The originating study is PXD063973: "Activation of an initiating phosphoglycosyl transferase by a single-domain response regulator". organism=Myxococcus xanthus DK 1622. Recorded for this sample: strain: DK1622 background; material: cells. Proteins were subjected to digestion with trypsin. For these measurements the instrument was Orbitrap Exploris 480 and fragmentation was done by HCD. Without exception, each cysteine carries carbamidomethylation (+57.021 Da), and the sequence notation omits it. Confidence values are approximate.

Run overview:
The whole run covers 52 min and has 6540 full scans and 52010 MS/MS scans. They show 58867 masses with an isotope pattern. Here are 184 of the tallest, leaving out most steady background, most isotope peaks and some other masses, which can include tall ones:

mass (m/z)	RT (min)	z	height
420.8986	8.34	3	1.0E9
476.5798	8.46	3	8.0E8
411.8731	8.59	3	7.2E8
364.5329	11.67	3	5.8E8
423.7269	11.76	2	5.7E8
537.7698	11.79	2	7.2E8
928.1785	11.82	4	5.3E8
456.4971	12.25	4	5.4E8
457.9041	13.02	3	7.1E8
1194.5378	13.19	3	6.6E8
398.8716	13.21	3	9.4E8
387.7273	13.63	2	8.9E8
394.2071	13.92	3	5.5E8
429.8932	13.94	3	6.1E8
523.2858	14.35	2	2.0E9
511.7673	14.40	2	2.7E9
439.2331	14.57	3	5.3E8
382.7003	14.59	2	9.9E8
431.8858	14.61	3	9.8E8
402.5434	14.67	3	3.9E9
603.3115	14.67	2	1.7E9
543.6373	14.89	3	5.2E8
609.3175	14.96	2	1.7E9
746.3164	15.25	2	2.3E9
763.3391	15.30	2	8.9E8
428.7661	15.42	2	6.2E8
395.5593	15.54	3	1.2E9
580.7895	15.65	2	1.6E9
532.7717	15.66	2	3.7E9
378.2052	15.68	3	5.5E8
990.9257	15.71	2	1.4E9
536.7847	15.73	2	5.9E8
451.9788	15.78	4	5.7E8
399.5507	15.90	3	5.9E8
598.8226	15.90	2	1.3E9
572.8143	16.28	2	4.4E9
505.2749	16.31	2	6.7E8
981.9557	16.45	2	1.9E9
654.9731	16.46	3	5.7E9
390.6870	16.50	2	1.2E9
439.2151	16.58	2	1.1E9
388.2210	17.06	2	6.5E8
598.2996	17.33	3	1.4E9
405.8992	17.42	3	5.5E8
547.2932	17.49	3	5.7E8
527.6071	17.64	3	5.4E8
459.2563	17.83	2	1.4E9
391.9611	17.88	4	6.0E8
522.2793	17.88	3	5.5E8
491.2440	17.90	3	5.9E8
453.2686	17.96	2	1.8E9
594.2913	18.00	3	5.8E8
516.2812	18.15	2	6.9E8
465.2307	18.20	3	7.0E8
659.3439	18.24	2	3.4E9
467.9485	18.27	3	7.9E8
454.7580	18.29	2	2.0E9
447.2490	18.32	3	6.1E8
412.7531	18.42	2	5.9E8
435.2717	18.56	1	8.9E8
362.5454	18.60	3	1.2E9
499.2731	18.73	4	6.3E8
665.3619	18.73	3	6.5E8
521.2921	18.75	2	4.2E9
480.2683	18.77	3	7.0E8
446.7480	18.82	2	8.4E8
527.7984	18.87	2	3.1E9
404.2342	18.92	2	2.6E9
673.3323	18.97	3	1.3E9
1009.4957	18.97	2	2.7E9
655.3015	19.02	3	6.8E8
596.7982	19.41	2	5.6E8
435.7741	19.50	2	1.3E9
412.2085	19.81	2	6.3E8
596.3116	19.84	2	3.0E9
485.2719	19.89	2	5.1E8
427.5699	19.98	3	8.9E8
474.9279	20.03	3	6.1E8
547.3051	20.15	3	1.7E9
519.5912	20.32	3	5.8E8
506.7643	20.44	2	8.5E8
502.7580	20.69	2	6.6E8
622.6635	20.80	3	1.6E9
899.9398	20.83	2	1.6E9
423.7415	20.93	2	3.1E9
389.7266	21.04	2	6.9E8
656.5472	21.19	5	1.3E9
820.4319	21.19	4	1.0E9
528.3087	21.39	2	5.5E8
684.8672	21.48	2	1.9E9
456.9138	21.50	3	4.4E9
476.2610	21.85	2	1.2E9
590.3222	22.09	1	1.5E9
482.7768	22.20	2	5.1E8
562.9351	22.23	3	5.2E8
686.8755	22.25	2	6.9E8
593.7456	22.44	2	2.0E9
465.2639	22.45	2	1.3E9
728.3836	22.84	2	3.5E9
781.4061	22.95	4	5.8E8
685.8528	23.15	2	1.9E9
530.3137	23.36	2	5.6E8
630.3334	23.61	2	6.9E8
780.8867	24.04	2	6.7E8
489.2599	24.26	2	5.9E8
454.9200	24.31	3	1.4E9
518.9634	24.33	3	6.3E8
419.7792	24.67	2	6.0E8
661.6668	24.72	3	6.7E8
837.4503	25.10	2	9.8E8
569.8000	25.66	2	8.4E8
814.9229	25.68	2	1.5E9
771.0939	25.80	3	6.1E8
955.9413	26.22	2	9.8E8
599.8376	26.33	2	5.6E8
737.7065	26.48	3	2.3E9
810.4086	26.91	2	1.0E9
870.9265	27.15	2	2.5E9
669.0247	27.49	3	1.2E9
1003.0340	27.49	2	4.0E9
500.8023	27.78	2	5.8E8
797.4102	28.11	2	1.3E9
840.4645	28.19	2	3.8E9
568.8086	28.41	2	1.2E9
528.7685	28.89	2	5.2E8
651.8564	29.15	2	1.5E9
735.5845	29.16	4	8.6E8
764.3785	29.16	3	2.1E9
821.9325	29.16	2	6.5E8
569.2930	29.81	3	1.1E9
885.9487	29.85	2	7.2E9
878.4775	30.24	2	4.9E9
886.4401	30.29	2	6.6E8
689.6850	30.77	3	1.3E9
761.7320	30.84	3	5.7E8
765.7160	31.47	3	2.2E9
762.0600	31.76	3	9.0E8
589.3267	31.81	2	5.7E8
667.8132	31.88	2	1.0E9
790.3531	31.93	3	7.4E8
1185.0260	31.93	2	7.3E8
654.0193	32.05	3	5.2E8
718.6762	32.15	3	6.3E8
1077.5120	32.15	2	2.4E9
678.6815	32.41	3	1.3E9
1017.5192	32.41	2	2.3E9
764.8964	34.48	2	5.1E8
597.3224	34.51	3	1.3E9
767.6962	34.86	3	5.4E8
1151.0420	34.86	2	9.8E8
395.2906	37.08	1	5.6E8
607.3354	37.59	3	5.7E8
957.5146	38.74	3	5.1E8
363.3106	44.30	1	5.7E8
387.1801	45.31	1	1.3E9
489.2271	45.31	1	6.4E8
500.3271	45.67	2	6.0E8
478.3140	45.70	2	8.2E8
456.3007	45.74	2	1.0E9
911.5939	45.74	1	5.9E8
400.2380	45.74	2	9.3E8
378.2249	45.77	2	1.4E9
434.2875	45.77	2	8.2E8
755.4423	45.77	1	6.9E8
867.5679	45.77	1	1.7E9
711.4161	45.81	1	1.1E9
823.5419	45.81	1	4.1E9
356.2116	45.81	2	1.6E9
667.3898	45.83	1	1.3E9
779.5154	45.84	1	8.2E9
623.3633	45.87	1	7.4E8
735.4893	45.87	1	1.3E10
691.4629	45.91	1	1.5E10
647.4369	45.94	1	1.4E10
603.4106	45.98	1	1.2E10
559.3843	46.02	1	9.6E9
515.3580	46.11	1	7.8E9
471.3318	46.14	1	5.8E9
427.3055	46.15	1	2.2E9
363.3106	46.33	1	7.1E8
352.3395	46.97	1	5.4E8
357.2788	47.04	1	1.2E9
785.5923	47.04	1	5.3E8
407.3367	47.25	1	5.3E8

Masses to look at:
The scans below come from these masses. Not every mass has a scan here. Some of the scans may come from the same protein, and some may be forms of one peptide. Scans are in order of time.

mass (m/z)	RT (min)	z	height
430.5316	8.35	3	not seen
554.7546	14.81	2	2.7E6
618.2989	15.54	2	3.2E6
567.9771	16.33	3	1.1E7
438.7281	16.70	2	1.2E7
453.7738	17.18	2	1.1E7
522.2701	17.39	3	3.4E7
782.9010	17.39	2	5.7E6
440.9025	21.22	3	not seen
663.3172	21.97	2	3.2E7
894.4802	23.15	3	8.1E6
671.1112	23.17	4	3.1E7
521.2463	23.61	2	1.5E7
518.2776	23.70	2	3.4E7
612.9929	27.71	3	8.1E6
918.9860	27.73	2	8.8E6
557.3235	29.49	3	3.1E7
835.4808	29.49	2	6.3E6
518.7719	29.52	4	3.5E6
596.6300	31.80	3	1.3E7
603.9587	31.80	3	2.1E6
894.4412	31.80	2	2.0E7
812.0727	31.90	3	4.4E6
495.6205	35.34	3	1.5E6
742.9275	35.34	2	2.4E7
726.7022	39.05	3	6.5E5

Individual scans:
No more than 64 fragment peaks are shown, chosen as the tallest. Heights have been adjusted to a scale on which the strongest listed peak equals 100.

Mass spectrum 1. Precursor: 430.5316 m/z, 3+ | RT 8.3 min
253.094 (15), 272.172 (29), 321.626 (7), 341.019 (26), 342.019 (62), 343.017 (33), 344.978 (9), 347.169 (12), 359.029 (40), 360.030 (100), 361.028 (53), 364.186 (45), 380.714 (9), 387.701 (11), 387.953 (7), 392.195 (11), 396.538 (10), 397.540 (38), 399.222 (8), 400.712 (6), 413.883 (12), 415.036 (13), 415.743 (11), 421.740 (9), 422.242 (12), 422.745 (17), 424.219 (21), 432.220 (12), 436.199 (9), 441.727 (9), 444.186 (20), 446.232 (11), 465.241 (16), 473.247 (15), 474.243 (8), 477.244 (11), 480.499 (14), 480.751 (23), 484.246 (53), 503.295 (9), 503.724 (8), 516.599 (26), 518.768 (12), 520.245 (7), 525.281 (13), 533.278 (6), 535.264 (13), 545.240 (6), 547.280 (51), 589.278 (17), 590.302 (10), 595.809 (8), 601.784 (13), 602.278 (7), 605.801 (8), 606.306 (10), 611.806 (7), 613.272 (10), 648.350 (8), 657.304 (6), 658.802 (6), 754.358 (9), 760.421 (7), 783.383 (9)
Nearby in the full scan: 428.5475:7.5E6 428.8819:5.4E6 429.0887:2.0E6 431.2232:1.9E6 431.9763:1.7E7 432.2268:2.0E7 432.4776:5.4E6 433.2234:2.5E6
Proposed sequence: DHHDHLVCTR (prob. 90%)
Peaks accounted for:
m/z 253.094: b2
m/z 321.626: b5^2
m/z 436.199: y3
m/z 535.264: y4
m/z 648.350: y5

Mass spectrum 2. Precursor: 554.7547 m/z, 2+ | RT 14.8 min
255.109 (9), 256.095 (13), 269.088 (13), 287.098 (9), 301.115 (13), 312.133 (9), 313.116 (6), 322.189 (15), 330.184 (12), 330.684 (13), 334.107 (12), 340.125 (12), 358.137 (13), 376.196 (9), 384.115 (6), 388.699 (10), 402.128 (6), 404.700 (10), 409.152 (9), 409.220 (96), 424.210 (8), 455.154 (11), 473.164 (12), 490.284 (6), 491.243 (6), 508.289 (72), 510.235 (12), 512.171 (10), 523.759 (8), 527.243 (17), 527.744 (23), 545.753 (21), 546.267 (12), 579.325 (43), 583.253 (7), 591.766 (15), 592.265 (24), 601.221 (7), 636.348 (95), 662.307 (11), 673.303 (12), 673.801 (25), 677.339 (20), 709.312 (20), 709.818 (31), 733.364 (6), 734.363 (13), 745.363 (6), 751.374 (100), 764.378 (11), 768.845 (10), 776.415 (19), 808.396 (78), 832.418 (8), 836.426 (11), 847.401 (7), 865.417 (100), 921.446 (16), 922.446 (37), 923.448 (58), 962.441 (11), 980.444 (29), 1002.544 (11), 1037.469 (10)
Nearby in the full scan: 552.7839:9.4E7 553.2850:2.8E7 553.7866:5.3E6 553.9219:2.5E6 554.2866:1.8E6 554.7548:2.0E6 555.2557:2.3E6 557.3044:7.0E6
Proposed sequence: AGDGGN[Deamidated]GAVSFR (prob. 99%)
Peaks accounted for:
m/z 287.098: int. GDGG
m/z 301.115: b4
m/z 322.189: y2
m/z 340.125: b5-18
m/z 358.137: b5
m/z 404.700: y8^2
m/z 409.220: y3
m/z 424.210: y9-18^2
m/z 455.154: b6-18
m/z 473.164: b6
m/z 490.284: y4-18
m/z 508.289: y4
m/z 510.235: y11-18^2
m/z 512.171: b7-18
m/z 545.753: p-18^2
m/z 579.325: y5
m/z 601.221: b8
m/z 636.348: y6
m/z 733.364: y7-18
m/z 751.374: y7
m/z 808.396: y8
m/z 847.401: y9-18
m/z 865.417: y9
m/z 962.441: y10-18
m/z 980.444: y10
m/z 1037.469: y11

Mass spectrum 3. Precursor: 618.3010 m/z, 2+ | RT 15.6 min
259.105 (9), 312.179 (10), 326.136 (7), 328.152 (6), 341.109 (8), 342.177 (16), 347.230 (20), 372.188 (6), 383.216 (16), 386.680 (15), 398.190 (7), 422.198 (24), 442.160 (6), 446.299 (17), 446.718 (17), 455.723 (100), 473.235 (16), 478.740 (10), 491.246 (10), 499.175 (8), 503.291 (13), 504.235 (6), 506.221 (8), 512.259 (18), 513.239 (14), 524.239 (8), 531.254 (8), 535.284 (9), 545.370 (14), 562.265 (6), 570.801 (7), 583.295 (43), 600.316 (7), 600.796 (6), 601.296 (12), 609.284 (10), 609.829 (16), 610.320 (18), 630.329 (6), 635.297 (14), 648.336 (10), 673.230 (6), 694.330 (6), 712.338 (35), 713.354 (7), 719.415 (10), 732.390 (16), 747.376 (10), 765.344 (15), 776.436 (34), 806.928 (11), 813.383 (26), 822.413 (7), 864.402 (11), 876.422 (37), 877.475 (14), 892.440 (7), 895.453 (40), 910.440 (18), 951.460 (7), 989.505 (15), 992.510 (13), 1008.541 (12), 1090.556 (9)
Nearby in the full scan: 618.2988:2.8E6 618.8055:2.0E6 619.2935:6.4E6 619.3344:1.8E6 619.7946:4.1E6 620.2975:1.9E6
Proposed sequence: SGNLVYEPNN[Deamidated]K (prob. 30%); else SGNLVYEPN[Deamidated]NK (prob. 15%)
Fragments explained for the first candidate:
m/z 259.105: b3
m/z 372.188: b4
m/z 473.235: y4
m/z 609.284: p-18^2
m/z 765.344: y6
m/z 864.402: y7

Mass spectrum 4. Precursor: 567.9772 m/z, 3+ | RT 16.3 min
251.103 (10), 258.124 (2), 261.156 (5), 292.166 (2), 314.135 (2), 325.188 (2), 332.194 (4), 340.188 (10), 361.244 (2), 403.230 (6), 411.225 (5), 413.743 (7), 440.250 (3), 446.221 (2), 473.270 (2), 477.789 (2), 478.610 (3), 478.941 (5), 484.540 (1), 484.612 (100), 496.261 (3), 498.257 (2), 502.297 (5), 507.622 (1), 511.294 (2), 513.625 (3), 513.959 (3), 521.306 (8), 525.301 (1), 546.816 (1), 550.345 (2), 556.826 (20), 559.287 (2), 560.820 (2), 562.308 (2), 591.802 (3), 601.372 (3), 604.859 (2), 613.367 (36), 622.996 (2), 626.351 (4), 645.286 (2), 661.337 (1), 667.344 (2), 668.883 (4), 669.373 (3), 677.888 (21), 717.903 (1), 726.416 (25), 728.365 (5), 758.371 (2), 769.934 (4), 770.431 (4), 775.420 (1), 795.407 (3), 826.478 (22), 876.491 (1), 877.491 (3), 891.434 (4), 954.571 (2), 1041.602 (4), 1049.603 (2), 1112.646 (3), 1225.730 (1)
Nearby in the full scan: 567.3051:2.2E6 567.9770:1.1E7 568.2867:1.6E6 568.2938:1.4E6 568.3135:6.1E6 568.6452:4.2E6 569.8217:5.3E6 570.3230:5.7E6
Proposed sequence: YSPELASKPQVVAANK (prob. 99%)
Peaks accounted for:
m/z 251.103: b2
m/z 261.156: y2
m/z 314.135: int. SPE
m/z 325.188: int. PQV
m/z 332.194: y3
m/z 340.188: int. PEL
m/z 403.230: y4
m/z 411.225: int. PELA
m/z 413.743: y8^2
m/z 477.789: y9^2
m/z 484.612: y14^3
m/z 498.257: int. PELAS
m/z 502.297: y5
m/z 513.625: y15^3
m/z 513.959: y15^3 13C
m/z 521.306: y10^2
m/z 556.826: y11^2
m/z 562.308: p-17^3
m/z 601.372: y6
m/z 604.859: y12-17^2
m/z 613.367: y12^2
m/z 626.351: int. PELASK
m/z 668.883: y13-18^2
m/z 669.373: y13-17^2
m/z 677.888: y13^2
m/z 717.903: y14-17^2
m/z 726.416: y14^2
m/z 769.934: y15^2
m/z 770.431: y15^2 13C
m/z 826.478: y8
m/z 954.571: y9
m/z 1041.602: y10
m/z 1112.646: y11
m/z 1225.730: y12

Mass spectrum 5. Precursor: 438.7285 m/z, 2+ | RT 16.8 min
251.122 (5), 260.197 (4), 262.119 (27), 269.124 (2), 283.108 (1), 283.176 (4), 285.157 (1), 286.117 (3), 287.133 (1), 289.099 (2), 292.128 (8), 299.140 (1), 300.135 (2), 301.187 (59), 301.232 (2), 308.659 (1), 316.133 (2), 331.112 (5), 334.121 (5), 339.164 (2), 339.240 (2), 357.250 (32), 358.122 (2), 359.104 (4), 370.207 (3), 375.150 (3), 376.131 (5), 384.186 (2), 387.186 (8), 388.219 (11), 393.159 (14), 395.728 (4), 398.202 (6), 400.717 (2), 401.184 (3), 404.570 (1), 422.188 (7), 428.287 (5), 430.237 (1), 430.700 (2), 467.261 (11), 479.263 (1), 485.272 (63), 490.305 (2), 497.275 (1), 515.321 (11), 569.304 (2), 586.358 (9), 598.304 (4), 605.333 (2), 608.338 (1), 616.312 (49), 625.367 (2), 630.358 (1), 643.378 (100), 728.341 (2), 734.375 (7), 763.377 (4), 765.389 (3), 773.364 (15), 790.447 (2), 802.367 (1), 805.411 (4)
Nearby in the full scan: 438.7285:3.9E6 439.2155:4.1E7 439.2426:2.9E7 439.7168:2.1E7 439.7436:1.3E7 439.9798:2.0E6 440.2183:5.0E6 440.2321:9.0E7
Proposed sequence: AAEDMVLK (prob. 90%)
Peaks accounted for:
m/z 260.197: y2
m/z 490.305: y4
m/z 605.333: y5
m/z 734.375: y6
m/z 805.411: y7
Likely also present: NFMPSPGK, 2+, precursor 439.22. Ions: b2 262.119, y3 301.187, y4 388.219, b3 393.159, y5 485.272, y6 616.312, y7 763.377

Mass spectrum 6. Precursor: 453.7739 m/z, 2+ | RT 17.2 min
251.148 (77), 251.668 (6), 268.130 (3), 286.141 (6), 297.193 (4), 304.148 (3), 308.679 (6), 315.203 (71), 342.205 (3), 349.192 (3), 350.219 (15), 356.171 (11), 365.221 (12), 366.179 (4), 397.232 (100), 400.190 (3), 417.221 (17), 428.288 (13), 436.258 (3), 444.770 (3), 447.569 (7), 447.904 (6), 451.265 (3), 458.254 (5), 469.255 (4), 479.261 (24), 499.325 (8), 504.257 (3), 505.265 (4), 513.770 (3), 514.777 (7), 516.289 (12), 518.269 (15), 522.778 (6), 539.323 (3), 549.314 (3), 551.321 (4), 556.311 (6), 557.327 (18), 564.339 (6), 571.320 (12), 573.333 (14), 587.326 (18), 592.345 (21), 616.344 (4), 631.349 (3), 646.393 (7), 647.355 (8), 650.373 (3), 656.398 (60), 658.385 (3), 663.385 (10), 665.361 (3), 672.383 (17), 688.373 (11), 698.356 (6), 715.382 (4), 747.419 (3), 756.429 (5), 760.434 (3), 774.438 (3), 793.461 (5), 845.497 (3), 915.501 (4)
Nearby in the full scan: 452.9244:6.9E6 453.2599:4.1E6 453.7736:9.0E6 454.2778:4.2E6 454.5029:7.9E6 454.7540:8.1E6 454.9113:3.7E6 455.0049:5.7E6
Proposed sequence: LHVEIPAK (prob. 99%)
Peaks accounted for:
m/z 251.148: b2
m/z 297.193: y3-18
m/z 315.203: y3
m/z 342.205: int. VEI
m/z 350.219: b3
m/z 366.179: int. HVE
m/z 397.232: y7^2
m/z 428.288: y4
m/z 444.770: p-18^2
m/z 451.265: a4
m/z 479.261: b4
m/z 539.323: y5-18
m/z 557.327: y5
m/z 592.345: b5
m/z 656.398: y6
m/z 760.434: b7
m/z 793.461: y7
Likely also present: KLVTGFQAVNQR, 3+, precursor 454.26. Ions: y3 417.221, b5 499.325, y4 516.289, y5 587.326, b6 646.393, y6 715.382

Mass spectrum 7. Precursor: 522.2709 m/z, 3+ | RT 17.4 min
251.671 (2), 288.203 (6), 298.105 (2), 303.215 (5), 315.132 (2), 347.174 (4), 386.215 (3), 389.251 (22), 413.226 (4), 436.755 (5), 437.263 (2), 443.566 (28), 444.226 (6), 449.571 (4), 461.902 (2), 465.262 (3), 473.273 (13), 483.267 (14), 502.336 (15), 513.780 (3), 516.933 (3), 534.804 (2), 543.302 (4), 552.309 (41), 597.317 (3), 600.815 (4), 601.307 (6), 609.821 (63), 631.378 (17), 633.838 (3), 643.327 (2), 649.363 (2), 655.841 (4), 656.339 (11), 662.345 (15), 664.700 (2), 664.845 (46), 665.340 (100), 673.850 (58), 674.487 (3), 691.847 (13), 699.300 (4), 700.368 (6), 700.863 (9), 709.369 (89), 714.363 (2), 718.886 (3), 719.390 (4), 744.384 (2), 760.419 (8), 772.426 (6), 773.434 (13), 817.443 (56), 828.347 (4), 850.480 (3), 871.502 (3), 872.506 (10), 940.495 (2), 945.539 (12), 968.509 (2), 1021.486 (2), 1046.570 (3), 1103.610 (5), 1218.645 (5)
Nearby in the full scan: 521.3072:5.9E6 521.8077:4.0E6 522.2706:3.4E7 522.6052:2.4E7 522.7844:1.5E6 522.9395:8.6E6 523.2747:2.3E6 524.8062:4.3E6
Proposed sequence: FAQDGTKGEELTLR (prob. 99%)
Peaks accounted for:
m/z 251.671: y4^2
m/z 288.203: y2
m/z 315.132: int. AQD
m/z 347.174: b3
m/z 389.251: y3
m/z 449.571: y12^3
m/z 473.273: y8^2
m/z 502.336: y4
m/z 543.302: y10-18^2
m/z 552.309: y10^2
m/z 600.815: y11-18^2
m/z 601.307: y11-17^2
m/z 609.821: y11^2
m/z 631.378: y5
m/z 664.845: y12-18^2
m/z 665.340: y12-17^2
m/z 673.850: y12^2
m/z 700.368: y13-18^2
m/z 700.863: y13-17^2
m/z 709.369: y13^2
m/z 760.419: y6
m/z 817.443: y7
m/z 945.539: y8
m/z 1103.610: y10
m/z 1218.645: y11
Likely also present: GGGPVEKPVFNPPNR, 3+, precursor 522.28. Ions: y3 386.215, y4 483.267, y6 744.384, y8 940.495

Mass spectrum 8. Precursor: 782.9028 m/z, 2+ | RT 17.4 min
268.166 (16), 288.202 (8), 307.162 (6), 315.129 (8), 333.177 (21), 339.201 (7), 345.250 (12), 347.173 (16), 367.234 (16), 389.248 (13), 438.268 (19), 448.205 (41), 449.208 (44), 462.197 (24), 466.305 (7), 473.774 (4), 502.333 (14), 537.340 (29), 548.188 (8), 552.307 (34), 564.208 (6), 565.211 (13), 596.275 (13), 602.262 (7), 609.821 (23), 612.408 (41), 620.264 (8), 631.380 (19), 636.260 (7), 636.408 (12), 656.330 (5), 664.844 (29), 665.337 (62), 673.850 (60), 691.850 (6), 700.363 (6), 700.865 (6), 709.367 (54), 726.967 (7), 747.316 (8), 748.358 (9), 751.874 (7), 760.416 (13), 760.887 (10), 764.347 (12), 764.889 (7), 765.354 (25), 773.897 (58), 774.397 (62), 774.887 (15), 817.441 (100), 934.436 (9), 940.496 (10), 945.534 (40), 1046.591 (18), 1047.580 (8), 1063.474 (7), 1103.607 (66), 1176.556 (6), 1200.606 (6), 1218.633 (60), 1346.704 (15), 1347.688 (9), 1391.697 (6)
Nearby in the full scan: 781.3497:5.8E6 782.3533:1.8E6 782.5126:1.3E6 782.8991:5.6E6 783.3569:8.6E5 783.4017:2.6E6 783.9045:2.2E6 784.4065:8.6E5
The same neutral mass as scan 7, in a different charge state and at about the same time. Recurring here: that scan's y7, y8, y10, y10^2, y11, y11^2, y12^2 and y13^2.
Proposed sequence: FAQDGTKGEELTLR (prob. 99%)
Peaks accounted for:
m/z 288.202: y2
m/z 315.129: int. AQD
m/z 347.173: b3
m/z 389.248: y3
m/z 462.197: b4
m/z 502.333: y4
m/z 552.307: y10^2
m/z 602.262: b6-18
m/z 609.821: y11^2
m/z 620.264: b6
m/z 631.380: y5
m/z 664.844: y12-18^2
m/z 665.337: y12-17^2
m/z 673.850: y12^2
m/z 700.363: y13-18^2
m/z 700.865: y13-17^2
m/z 709.367: y13^2
m/z 748.358: b7
m/z 760.416: y6
m/z 773.897: p-18^2
m/z 774.397: p-17^2
m/z 817.441: y7
m/z 934.436: b9
m/z 945.534: y8
m/z 1046.591: y9
m/z 1063.474: b10
m/z 1103.607: y10
m/z 1176.556: b11
m/z 1200.606: y11-18
m/z 1218.633: y11
m/z 1346.704: y12

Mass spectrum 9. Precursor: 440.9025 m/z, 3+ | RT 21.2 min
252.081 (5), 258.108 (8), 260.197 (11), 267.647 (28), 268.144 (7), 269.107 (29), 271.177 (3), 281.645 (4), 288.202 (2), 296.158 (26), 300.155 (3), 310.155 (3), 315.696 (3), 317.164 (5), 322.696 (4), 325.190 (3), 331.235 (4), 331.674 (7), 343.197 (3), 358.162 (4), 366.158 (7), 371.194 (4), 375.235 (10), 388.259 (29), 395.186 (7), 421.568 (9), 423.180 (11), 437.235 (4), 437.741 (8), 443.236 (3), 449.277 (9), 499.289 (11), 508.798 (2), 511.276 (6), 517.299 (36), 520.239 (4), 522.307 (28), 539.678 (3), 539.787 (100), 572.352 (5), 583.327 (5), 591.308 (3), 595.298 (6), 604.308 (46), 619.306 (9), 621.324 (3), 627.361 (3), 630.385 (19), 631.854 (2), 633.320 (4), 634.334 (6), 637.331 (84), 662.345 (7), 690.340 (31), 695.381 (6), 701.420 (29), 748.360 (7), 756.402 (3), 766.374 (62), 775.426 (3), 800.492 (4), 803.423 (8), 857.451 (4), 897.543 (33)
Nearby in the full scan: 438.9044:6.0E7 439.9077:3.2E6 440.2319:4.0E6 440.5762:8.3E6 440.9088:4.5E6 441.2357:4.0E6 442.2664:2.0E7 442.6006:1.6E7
Proposed sequence: LEGFTEALRER (prob. 99%)
Peaks accounted for:
m/z 300.155: b3
m/z 322.696: y5^2
m/z 437.741: y7^2
m/z 443.236: y3-17
m/z 511.276: y8^2
m/z 539.787: y9^2
m/z 595.298: y10-18^2
m/z 604.308: y10^2
m/z 627.361: y5-17
m/z 756.402: y6-17
m/z 857.451: y7-17

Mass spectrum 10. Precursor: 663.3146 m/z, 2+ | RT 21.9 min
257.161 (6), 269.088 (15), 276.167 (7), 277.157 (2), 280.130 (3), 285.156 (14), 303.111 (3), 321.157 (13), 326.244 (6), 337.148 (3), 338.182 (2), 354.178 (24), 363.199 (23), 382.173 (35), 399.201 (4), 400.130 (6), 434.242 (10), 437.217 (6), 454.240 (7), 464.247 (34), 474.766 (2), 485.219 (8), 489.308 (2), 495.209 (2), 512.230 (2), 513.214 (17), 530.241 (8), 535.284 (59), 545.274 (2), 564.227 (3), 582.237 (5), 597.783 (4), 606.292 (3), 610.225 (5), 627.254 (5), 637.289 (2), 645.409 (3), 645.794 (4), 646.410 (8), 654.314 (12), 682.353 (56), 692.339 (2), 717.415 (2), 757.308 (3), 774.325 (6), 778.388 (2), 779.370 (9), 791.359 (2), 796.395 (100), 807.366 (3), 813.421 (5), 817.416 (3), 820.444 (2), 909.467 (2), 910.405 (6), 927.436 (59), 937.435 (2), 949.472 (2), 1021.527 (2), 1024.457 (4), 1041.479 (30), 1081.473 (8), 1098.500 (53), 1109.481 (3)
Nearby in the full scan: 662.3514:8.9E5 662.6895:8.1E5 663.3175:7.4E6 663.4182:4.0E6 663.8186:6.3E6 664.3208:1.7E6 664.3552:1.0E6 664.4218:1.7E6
Proposed sequence: GGLGNMNFATSTR (prob. 99%)
Peaks accounted for:
m/z 257.161: a4
m/z 276.167: y2
m/z 285.156: b4
m/z 303.111: int. GNM
m/z 363.199: y3
m/z 382.173: b5-17
m/z 399.201: b5
m/z 464.247: y4
m/z 512.230: b6-18
m/z 513.214: b6-17
m/z 530.241: b6
m/z 535.284: y5
m/z 597.783: y11-17^2
m/z 606.292: y11^2
m/z 627.254: b7-17
m/z 654.314: p-18^2
m/z 682.353: y6
m/z 774.325: b8-17
m/z 778.388: y7-18
m/z 779.370: y7-17
m/z 796.395: y7
m/z 910.405: y8-17
m/z 927.436: y8
m/z 1024.457: y9-17
m/z 1041.479: y9
m/z 1081.473: y10-17
m/z 1098.500: y10

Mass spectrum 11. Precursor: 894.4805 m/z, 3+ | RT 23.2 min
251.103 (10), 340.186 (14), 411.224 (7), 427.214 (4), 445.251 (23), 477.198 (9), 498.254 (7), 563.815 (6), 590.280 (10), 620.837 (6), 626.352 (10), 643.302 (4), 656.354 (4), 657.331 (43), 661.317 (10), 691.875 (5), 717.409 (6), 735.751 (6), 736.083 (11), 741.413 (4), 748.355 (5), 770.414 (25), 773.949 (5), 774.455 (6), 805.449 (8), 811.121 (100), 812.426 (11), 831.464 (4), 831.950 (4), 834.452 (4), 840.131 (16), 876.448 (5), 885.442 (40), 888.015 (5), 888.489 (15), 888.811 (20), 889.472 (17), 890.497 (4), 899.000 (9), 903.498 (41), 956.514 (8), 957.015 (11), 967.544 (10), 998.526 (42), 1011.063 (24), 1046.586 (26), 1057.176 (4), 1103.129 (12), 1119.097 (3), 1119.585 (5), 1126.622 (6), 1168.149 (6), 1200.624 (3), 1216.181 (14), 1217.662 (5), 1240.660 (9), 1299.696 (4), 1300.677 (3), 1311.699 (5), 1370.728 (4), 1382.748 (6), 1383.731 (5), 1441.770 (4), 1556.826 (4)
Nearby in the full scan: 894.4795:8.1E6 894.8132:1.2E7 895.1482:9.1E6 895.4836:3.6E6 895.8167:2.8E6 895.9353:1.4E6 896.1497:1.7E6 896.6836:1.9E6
Against scan 4, the neutral mass is about 979.51 Da heavier. Recurring here: that scan's b2. Shifted by that mass, divided by the ion's charge: scan 4's y2 to 1240.660 (y11 here), y3 to 1311.699 (y12 here), y4 to 1382.748 (y13 here), y8^2 to 903.498 (y17^2 here), y9^2 to 967.544 (y18^2 here).
Proposed sequence: YSPELASKPQVVAANKLDLPDAQAR (prob. 99%)
Peaks accounted for:
m/z 251.103: b2
m/z 340.186: int. PEL
m/z 411.224: int. PELA
m/z 445.251: y4
m/z 477.198: b4
m/z 498.254: int. PELAS
m/z 563.815: y10^2
m/z 590.280: b5
m/z 620.837: y11^2
m/z 626.352: int. PELASK
m/z 643.302: b6-18
m/z 656.354: y12^2
m/z 657.331: y6
m/z 661.317: b6
m/z 691.875: y13^2
m/z 741.413: y14^2
m/z 748.355: b7
m/z 770.414: y7
m/z 811.121: y23^3
m/z 840.131: y24^3
m/z 876.448: b8
m/z 885.442: y8
m/z 888.811: p-17^3
m/z 890.497: b17-17^2
m/z 899.000: b17^2
m/z 903.498: y17^2
m/z 956.514: b18^2
m/z 957.015: b18^2 13C
m/z 967.544: y18^2
m/z 998.526: y9
m/z 1011.063: y19^2
m/z 1046.586: y20^2
m/z 1103.129: y21^2
m/z 1119.097: b21^2
m/z 1126.622: y10
m/z 1200.624: b11
m/z 1216.181: y23^2
m/z 1240.660: y11
m/z 1299.696: b12
m/z 1311.699: y12
m/z 1370.728: b13
m/z 1382.748: y13
m/z 1441.770: b14

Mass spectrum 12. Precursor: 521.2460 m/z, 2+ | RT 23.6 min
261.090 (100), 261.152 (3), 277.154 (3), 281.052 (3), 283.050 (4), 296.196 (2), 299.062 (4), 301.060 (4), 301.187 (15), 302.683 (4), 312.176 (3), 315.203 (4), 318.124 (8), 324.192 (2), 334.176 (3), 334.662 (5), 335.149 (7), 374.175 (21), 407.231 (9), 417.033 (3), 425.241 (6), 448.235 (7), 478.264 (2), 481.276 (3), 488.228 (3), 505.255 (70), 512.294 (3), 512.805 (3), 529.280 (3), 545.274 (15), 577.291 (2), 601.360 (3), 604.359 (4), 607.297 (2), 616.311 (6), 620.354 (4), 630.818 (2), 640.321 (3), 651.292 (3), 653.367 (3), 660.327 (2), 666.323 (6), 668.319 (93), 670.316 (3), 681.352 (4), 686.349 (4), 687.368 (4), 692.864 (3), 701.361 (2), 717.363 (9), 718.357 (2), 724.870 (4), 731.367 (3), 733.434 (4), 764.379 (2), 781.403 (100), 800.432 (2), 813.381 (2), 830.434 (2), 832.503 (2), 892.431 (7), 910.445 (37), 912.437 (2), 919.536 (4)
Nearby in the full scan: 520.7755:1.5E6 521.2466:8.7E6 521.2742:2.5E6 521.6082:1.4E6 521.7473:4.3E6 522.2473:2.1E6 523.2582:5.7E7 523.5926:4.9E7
Proposed sequence: MELYGLCR (prob. 99%)
Peaks accounted for:
m/z 261.090: b2
m/z 277.154: int. LY
m/z 318.124: y2-17
m/z 334.176: int. LYG
m/z 334.662: y5^2
m/z 335.149: y2
m/z 374.175: b3
m/z 448.235: y3
m/z 488.228: y4-17
m/z 505.255: y4
m/z 651.292: y5-17
m/z 668.319: y5
m/z 764.379: y6-17
m/z 781.403: y6
m/z 892.431: y7-18
m/z 910.445: y7

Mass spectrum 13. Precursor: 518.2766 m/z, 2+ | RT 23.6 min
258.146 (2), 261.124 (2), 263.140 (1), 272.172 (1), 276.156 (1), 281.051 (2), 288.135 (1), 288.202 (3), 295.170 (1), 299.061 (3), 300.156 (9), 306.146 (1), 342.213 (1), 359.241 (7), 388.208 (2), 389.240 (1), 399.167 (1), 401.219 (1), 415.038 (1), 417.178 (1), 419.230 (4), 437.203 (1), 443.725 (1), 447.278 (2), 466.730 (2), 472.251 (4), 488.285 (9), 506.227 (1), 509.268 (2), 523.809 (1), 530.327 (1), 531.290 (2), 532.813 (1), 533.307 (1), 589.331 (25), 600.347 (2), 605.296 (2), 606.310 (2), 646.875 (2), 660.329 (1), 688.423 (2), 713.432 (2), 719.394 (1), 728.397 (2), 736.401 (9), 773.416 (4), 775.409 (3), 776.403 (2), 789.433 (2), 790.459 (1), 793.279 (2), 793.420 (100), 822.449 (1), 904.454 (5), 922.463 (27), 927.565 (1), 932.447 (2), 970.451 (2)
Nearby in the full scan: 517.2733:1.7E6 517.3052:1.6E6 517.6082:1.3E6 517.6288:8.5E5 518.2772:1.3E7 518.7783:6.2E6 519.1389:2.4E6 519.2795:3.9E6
Proposed sequence: LEGFTEALR (prob. 99%)
Peaks accounted for:
m/z 288.135: int. GFT-18
m/z 288.202: y2
m/z 295.170: y5^2
m/z 300.156: b3
m/z 306.146: int. GFT
m/z 342.213: y3-17
m/z 359.241: y3
m/z 388.208: y7-18^2
m/z 488.285: y4
m/z 509.268: p-18^2
m/z 589.331: y5
m/z 736.401: y6
m/z 775.409: y7-18
m/z 793.420: y7
m/z 904.454: y8-18
m/z 922.463: y8

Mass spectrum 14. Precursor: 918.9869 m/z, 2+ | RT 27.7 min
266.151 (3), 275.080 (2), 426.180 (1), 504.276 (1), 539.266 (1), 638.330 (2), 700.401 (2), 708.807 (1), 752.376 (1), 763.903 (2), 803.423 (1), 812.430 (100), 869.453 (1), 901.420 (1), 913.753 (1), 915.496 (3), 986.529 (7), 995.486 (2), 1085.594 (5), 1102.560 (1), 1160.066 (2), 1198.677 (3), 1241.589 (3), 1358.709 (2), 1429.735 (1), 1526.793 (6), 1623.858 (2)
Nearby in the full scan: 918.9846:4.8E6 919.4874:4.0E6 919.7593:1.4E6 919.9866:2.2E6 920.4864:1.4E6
Proposed sequence: VNPPACLVATNPVTLDR (prob. 99%)
Peaks accounted for:
m/z 266.151: int. PPA
m/z 426.180: int. PPAC
m/z 504.276: y4
m/z 539.266: int. PPACL
m/z 638.330: int. PPACLV
m/z 700.401: y6
m/z 752.376: b7
m/z 763.903: y14^2
m/z 803.423: y15-18^2
m/z 812.430: y15^2
m/z 869.453: y16^2
m/z 915.496: y8
m/z 986.529: y9
m/z 1085.594: y10
m/z 1198.677: y11
m/z 1358.709: y12
m/z 1429.735: y13
m/z 1526.793: y14
m/z 1623.858: y15

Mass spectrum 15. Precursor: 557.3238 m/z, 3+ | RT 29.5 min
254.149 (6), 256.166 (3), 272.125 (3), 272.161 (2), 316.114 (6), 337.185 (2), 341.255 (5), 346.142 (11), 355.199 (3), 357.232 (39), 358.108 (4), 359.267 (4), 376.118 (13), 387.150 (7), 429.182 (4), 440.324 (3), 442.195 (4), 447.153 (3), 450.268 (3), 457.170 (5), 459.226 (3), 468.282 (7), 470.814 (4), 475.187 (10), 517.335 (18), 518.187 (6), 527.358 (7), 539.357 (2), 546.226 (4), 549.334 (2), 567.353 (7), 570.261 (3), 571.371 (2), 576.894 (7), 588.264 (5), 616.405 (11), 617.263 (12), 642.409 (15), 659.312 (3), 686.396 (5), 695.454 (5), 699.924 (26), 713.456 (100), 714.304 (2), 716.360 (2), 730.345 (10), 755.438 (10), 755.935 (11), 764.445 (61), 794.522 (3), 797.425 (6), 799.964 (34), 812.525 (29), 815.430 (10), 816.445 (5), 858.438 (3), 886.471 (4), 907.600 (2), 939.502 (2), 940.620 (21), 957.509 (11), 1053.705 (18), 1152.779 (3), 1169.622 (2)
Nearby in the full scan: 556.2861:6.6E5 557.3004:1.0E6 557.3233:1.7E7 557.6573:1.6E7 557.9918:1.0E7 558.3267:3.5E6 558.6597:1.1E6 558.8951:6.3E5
Proposed sequence: AAEDMVLKVPVGTLVK (prob. 99%)
Peaks accounted for:
m/z 254.149: int. PVG
m/z 272.125: b3
m/z 272.161: int. GTL
m/z 316.114: int. AED
m/z 341.255: y3-18
m/z 346.142: int. DMV
m/z 355.199: int. PVGT
m/z 357.232: y7^2
m/z 358.108: int. EDM-18
m/z 359.267: y3
m/z 376.118: int. EDM
m/z 387.150: b4
m/z 440.324: int. VLKV
m/z 447.153: int. AEDM
m/z 459.226: int. DMVL
m/z 468.282: int. PVGTL
m/z 470.814: y9^2
m/z 475.187: int. EDMV
m/z 517.335: y5
m/z 518.187: b5
m/z 527.358: y10^2
m/z 567.353: int. PVGTLV
m/z 576.894: y11^2
m/z 616.405: y6
m/z 617.263: b6
m/z 642.409: y12^2
m/z 699.924: y13^2
m/z 713.456: y7
m/z 730.345: b7
m/z 755.438: y14-18^2
m/z 755.935: y14-17^2
m/z 764.445: y14^2
m/z 794.522: y8-18
m/z 799.964: y15^2
m/z 812.525: y8
m/z 858.438: b8
m/z 939.502: b9-18
m/z 940.620: y9
m/z 957.509: b9
m/z 1053.705: y10
m/z 1152.779: y11

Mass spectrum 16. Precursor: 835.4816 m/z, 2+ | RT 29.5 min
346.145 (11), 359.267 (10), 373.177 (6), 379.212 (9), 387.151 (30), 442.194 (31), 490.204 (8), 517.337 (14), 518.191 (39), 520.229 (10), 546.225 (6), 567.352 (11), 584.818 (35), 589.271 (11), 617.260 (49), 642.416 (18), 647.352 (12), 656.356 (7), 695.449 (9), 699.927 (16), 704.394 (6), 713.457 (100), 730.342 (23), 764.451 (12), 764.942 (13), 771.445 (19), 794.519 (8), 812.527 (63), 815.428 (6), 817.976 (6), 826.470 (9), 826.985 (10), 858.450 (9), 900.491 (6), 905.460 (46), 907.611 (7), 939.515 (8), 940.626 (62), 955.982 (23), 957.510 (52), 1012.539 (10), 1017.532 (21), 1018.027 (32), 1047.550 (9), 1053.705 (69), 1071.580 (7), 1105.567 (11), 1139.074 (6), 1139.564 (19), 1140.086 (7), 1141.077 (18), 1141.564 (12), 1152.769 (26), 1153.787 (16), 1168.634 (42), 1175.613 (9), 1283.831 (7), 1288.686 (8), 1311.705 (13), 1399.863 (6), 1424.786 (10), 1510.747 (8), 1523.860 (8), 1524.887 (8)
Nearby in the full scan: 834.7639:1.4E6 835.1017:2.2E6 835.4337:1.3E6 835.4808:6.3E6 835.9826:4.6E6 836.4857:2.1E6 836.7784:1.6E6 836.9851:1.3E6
The same neutral mass as scan 15, at another charge and at about the same time. Recurring here: that scan's y7, y8, y9, y10, y11, y12^2, y13^2 and y14^2.
Proposed sequence: AAEDMVLKVPVGTLVK (prob. 99%)
Peaks accounted for:
m/z 346.145: int. DMV
m/z 359.267: y3
m/z 387.151: b4
m/z 517.337: y5
m/z 518.191: b5
m/z 567.352: int. PVGTLV
m/z 589.271: a6
m/z 617.260: b6
m/z 642.416: y12^2
m/z 647.352: b13-18^2
m/z 656.356: b13^2
m/z 695.449: y7-18
m/z 699.927: y13^2
m/z 704.394: b14-17^2
m/z 713.457: y7
m/z 730.342: b7
m/z 764.451: y14^2
m/z 794.519: y8-18
m/z 812.527: y8
m/z 826.470: p-18^2
m/z 826.985: p-17^2
m/z 858.450: b8
m/z 939.515: b9-18
m/z 940.626: y9
m/z 957.510: b9
m/z 1053.705: y10
m/z 1152.769: y11
m/z 1283.831: y12
m/z 1311.705: b13
m/z 1424.786: b14
m/z 1523.860: b15

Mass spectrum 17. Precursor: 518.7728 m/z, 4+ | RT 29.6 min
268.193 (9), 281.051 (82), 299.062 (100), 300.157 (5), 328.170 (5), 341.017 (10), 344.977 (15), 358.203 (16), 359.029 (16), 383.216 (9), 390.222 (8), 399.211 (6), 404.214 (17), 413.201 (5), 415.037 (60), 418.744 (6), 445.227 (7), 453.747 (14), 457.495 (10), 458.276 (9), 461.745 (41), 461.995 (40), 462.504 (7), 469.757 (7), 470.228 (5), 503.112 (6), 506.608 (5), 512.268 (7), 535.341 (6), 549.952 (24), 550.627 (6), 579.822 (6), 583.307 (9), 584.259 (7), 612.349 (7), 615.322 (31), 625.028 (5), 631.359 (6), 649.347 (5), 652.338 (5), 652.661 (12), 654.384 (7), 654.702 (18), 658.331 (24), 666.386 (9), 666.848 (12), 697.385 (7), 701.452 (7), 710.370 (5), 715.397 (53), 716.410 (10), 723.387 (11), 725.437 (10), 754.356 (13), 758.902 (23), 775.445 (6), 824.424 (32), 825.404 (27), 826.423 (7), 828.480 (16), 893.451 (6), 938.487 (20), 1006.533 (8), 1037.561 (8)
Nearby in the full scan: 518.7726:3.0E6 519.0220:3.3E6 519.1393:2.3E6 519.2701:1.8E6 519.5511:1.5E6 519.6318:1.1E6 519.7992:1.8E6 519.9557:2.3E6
Proposed sequence: DIPVMALTGHVLAGNAEHAR (prob. 99%)
Peaks accounted for:
m/z 328.170: int. PVM
m/z 383.216: y3
m/z 413.201: y8^2
m/z 461.745: y18^4
m/z 461.995: y18^4 13C
m/z 549.952: y16^3
m/z 615.322: y18^3
m/z 658.331: y13-17^2
m/z 666.848: y13^2
m/z 723.387: y14^2
m/z 754.356: y7
m/z 758.902: y15^2
m/z 824.424: y16^2
m/z 825.404: y8
m/z 938.487: y9
m/z 1037.561: y10

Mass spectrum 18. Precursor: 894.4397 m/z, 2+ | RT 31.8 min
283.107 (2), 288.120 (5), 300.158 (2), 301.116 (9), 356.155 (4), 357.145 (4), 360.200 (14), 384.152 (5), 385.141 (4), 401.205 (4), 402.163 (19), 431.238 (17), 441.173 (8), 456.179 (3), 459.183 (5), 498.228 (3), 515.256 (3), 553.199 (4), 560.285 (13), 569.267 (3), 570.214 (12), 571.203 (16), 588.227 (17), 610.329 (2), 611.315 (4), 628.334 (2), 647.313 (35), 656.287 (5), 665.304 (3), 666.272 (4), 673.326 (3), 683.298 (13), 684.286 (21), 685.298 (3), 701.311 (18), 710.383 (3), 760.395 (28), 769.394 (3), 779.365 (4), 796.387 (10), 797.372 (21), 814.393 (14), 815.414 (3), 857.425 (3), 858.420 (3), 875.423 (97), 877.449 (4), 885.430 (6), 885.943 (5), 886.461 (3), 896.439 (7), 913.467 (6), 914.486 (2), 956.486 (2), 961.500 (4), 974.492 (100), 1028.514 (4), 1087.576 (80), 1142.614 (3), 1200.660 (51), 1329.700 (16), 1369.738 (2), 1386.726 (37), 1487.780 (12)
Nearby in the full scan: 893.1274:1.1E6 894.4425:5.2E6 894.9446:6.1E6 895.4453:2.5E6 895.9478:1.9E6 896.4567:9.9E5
Proposed sequence: DANTGELLVDLSEAGQR (prob. 99%)
Peaks accounted for:
m/z 283.107: b3-18
m/z 288.120: int. TGE
m/z 300.158: int. GEL
m/z 301.116: b3
m/z 360.200: y3
m/z 384.152: b4-18
m/z 385.141: b4-17
m/z 401.205: int. TGEL
m/z 402.163: b4
m/z 431.238: y4
m/z 441.173: b5-18
m/z 459.183: b5
m/z 560.285: y5
m/z 570.214: b6-18
m/z 571.203: b6-17
m/z 588.227: b6
m/z 647.313: y6
m/z 683.298: b7-18
m/z 684.286: b7-17
m/z 701.311: b7
m/z 760.395: y7
m/z 796.387: b8-18
m/z 797.372: b8-17
m/z 814.393: b8
m/z 875.423: y8
m/z 896.439: b9-17
m/z 913.467: b9
m/z 956.486: y9-18
m/z 974.492: y9
m/z 1087.576: y10
m/z 1200.660: y11
m/z 1329.700: y12
m/z 1386.726: y13
m/z 1487.780: y14

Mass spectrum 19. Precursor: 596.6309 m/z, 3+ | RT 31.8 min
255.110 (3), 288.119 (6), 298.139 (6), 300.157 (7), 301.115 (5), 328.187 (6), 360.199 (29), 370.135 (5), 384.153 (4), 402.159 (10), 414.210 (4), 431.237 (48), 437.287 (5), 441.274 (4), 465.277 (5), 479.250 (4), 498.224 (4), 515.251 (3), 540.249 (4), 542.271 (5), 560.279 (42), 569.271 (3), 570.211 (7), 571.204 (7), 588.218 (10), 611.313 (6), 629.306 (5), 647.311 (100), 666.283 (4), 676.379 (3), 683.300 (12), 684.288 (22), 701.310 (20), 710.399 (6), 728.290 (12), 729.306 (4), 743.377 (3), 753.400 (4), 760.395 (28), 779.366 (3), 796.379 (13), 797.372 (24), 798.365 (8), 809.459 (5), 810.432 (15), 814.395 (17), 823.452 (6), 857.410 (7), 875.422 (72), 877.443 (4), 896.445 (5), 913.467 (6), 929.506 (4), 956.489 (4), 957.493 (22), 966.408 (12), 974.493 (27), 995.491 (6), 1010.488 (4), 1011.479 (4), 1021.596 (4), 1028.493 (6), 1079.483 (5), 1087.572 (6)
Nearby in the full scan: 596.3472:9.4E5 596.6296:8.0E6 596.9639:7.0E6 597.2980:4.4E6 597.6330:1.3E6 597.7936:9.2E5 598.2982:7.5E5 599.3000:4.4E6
The same neutral mass as scan 18, at another charge and at about the same time. Shared peaks include that scan's y3, y4, y5, y6, y7, y8, y9 and y10.
Proposed sequence: DANTGELLVDLSEAGQR (prob. 99%)
Peaks accounted for:
m/z 288.119: int. TGE
m/z 300.157: int. GEL
m/z 301.115: b3
m/z 328.187: int. LVD
m/z 360.199: y3
m/z 384.153: b4-18
m/z 402.159: b4
m/z 414.210: y4-17
m/z 431.237: y4
m/z 441.274: int. LLVD
m/z 542.271: y5-18
m/z 560.279: y5
m/z 570.211: b6-18
m/z 571.204: b6-17
m/z 629.306: y6-18
m/z 647.311: y6
m/z 683.300: b7-18
m/z 684.288: b7-17
m/z 701.310: b7
m/z 760.395: y7
m/z 796.379: b8-18
m/z 797.372: b8-17
m/z 814.395: b8
m/z 857.410: y8-18
m/z 875.422: y8
m/z 896.445: b9-17
m/z 913.467: b9
m/z 956.489: y9-18
m/z 974.493: y9
m/z 1010.488: b10-18
m/z 1028.493: b10
m/z 1087.572: y10

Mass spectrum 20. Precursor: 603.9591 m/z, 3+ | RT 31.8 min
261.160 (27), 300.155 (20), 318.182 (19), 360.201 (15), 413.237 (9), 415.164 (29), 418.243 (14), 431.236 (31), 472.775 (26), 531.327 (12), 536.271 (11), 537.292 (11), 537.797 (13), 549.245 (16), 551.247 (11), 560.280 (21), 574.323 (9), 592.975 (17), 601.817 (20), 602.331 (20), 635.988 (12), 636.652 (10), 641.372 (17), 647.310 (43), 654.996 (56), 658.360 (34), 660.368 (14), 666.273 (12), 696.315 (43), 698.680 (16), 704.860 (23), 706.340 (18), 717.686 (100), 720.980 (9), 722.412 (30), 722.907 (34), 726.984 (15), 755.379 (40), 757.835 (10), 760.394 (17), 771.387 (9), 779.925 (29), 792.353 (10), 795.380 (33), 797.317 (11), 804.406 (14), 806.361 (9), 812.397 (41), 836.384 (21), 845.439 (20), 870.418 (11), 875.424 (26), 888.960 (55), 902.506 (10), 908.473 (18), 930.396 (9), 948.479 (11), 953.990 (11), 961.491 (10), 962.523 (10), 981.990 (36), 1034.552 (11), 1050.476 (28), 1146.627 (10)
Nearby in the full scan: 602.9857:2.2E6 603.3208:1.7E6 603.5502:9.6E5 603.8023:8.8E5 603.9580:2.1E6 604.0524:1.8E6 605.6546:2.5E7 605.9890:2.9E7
Relative to scan 19, this peptide measures about 21.98 Da heavier. The peaks in common include that scan's y3, y4, y5, y6, y7 and y8. Moved by the same mass: scan 19's b8 to 836.384, b10 to 1050.476.
Proposed sequence: DANTGELLVDLSEAGQR and a sodium ion in place of a proton (+21.982 Da), position not fixed by the fragments (prob. 90%)
Peaks accounted for:
m/z 360.201: y3
m/z 431.236: y4
m/z 560.280: y5
m/z 647.310: y6
m/z 704.860: y13^2
m/z 755.379: y14^2
m/z 760.394: y7
m/z 812.397: y15^2
m/z 836.384: b8
m/z 875.424: y8
m/z 1050.476: b10

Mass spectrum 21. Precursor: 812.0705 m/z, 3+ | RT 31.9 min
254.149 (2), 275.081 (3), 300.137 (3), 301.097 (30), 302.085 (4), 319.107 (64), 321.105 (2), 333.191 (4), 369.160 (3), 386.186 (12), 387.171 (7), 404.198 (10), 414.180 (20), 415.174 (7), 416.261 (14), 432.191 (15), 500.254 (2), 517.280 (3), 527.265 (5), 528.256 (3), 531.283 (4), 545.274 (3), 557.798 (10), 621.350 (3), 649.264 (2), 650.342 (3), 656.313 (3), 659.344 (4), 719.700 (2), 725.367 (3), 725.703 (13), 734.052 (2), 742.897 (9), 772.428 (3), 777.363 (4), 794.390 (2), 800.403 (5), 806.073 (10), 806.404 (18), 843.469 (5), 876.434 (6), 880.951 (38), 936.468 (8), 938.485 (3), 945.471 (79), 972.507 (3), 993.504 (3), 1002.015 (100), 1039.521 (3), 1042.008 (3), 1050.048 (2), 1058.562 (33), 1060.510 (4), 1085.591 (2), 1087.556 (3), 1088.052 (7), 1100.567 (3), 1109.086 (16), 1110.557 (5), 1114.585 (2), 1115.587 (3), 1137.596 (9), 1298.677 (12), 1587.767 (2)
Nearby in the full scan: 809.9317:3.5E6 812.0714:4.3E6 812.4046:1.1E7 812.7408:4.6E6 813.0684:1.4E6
Proposed sequence: CGTIIEFENERIEALQDAVAR (prob. 99%)
Peaks accounted for:
m/z 301.097: b3-18
m/z 319.107: b3
m/z 404.198: a4
m/z 414.180: b4-18
m/z 416.261: y4
m/z 432.191: b4
m/z 517.280: a5
m/z 527.265: b5-18
m/z 531.283: y5
m/z 545.274: b5
m/z 621.350: y11^2
m/z 656.313: b6-18
m/z 659.344: y6
m/z 742.897: y13^2
m/z 772.428: y7
m/z 806.073: p-18^3
m/z 806.404: p-17^3
m/z 843.469: y8
m/z 880.951: y15^2
m/z 936.468: y16-18^2
m/z 945.471: y16^2
m/z 972.507: y9
m/z 993.504: y17-17^2
m/z 1002.015: y17^2
m/z 1050.048: y18-17^2
m/z 1058.562: y18^2
m/z 1085.591: y10
m/z 1100.567: y19-17^2
m/z 1109.086: y19^2
m/z 1137.596: y20^2

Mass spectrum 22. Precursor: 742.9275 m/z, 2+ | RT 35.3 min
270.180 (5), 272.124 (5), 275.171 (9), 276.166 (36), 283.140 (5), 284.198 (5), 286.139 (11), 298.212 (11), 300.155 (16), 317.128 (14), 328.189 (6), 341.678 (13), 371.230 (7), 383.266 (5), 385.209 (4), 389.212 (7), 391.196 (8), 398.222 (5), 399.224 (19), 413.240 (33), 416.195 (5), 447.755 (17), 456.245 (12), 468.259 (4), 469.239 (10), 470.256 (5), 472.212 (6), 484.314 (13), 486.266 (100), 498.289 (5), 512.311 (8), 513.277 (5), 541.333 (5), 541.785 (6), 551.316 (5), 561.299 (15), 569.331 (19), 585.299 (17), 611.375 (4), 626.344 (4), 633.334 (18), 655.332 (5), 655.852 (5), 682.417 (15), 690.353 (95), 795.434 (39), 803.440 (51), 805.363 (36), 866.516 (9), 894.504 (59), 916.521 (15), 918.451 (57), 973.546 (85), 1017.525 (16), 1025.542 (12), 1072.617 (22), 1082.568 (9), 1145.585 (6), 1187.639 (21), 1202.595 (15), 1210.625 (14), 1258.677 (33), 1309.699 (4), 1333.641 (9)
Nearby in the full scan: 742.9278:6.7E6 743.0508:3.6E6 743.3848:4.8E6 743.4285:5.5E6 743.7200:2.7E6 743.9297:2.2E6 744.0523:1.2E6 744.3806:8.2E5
Proposed sequence: LLADVGLLGFPNAGK (prob. 99%)
Peaks accounted for:
m/z 270.180: int. VGL
m/z 272.124: int. DVG
m/z 275.171: y3
m/z 283.140: int. PNA
m/z 284.198: int. GLL
m/z 286.139: int. ADV
m/z 298.212: b3
m/z 300.155: int. LAD
m/z 383.266: int. VGLL
m/z 385.209: int. DVGL
m/z 389.212: y4
m/z 399.224: int. LADV
m/z 413.240: b4
m/z 416.195: int. GFPN
m/z 469.239: y5-17
m/z 484.314: a5
m/z 486.266: y5
m/z 512.311: b5
m/z 541.333: a6
m/z 551.316: b6-18
m/z 569.331: b6
m/z 633.334: y6
m/z 682.417: b7
m/z 690.353: y7
m/z 803.440: y8
m/z 916.521: y9
m/z 973.546: y10
m/z 1072.617: y11
m/z 1187.639: y12
m/z 1258.677: y13
Likely also present: AREDLPLVMGQVLDEGLDTR, 3+, precursor 743.05. Ions: y2 276.166, y3 391.196, b4 472.212, y5 561.299, b5 585.299, b7 795.434, y7 805.363, b8 894.504, y8 918.451, y9 1017.525, b9 1025.542, b10 1082.568, y10 1145.585, y11 1202.595, b11 1210.625, b12 1309.699, y12 1333.641

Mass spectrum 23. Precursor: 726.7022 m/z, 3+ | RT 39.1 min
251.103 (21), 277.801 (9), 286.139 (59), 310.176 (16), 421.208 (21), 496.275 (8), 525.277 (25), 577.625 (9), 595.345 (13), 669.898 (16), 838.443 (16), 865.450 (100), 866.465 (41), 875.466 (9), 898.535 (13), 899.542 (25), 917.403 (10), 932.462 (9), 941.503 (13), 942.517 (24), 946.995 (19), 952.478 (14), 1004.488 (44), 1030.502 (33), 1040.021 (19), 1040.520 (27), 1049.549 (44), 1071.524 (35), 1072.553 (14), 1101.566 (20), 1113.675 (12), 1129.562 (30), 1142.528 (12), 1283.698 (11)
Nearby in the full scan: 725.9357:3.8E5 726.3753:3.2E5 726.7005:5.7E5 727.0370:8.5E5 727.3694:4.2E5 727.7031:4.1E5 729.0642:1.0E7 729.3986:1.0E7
Proposed sequence: unknown

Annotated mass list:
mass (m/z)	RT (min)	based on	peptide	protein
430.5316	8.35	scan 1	DHHDHLVCTR	Ferric uptake regulation protein (Q1D635)
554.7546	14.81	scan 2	AGDGGN[Deamidated]GAVSFR	obg
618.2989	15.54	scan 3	SGNLVYEPNN[Deamidated]K (only a guess)	Uncharacterized protein (Q1D2C1), if the peptide is right
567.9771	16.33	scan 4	YSPELASKPQVVAANK	obg
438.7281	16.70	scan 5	AAEDMVLK	obg
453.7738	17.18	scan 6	LHVEIPAK	obg
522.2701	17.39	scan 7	FAQDGTKGEELTLR	obg
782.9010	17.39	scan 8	FAQDGTKGEELTLR	obg
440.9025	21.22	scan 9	LEGFTEALRER	obg
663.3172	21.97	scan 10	GGLGNMNFATSTR	obg
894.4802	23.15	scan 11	YSPELASKPQVVAANKLDLPDAQAR	obg
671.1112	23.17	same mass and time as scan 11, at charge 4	YSPELASKPQVVAANKLDLPDAQAR	obg
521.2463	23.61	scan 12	MELYGLCR	Ferric uptake regulation protein (Q1D635)
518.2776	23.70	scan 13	LEGFTEALR	obg
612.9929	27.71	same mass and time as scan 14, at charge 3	VNPPACLVATNPVTLDR	Uncharacterized protein (Q1D2C1)
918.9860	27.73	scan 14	VNPPACLVATNPVTLDR	Uncharacterized protein (Q1D2C1)
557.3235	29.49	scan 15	AAEDMVLKVPVGTLVK	obg
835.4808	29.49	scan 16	AAEDMVLKVPVGTLVK	obg
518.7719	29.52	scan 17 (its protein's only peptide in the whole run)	DIPVMALTGHVLAGNAEHAR	Response regulator (Q1DEY0) (rests on one peptide)
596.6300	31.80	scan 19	DANTGELLVDLSEAGQR	obg
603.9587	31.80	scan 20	DANTGELLVDLSEAGQR and a sodium ion in place of a proton (+21.982 Da), position not fixed by the fragments	obg
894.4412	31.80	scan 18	DANTGELLVDLSEAGQR	obg
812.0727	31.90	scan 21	CGTIIEFENERIEALQDAVAR	Ferric uptake regulation protein (Q1D635)
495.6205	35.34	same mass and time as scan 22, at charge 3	LLADVGLLGFPNAGK	obg
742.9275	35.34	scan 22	LLADVGLLGFPNAGK	obg
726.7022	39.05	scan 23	unassigned	-

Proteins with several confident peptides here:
- Scans 1, 12 and 21: 3 peptides of Ferric uptake regulation protein (MXAN_3702, Q1D635). These scans cover residues 112-142 and 153-160 of its 172 residues.
- Scans 2, 4, 5, 6, 7, 8, 9, 10, 11, 13, 15, 16, 18, 19, 20 and 22: 12 peptides of GTPase Obg (obg, Q1DC95). These scans cover residues 13-24, 82-114, 123-135, 140-153, 158-172, 270-305 and 339-346 of its 485 residues.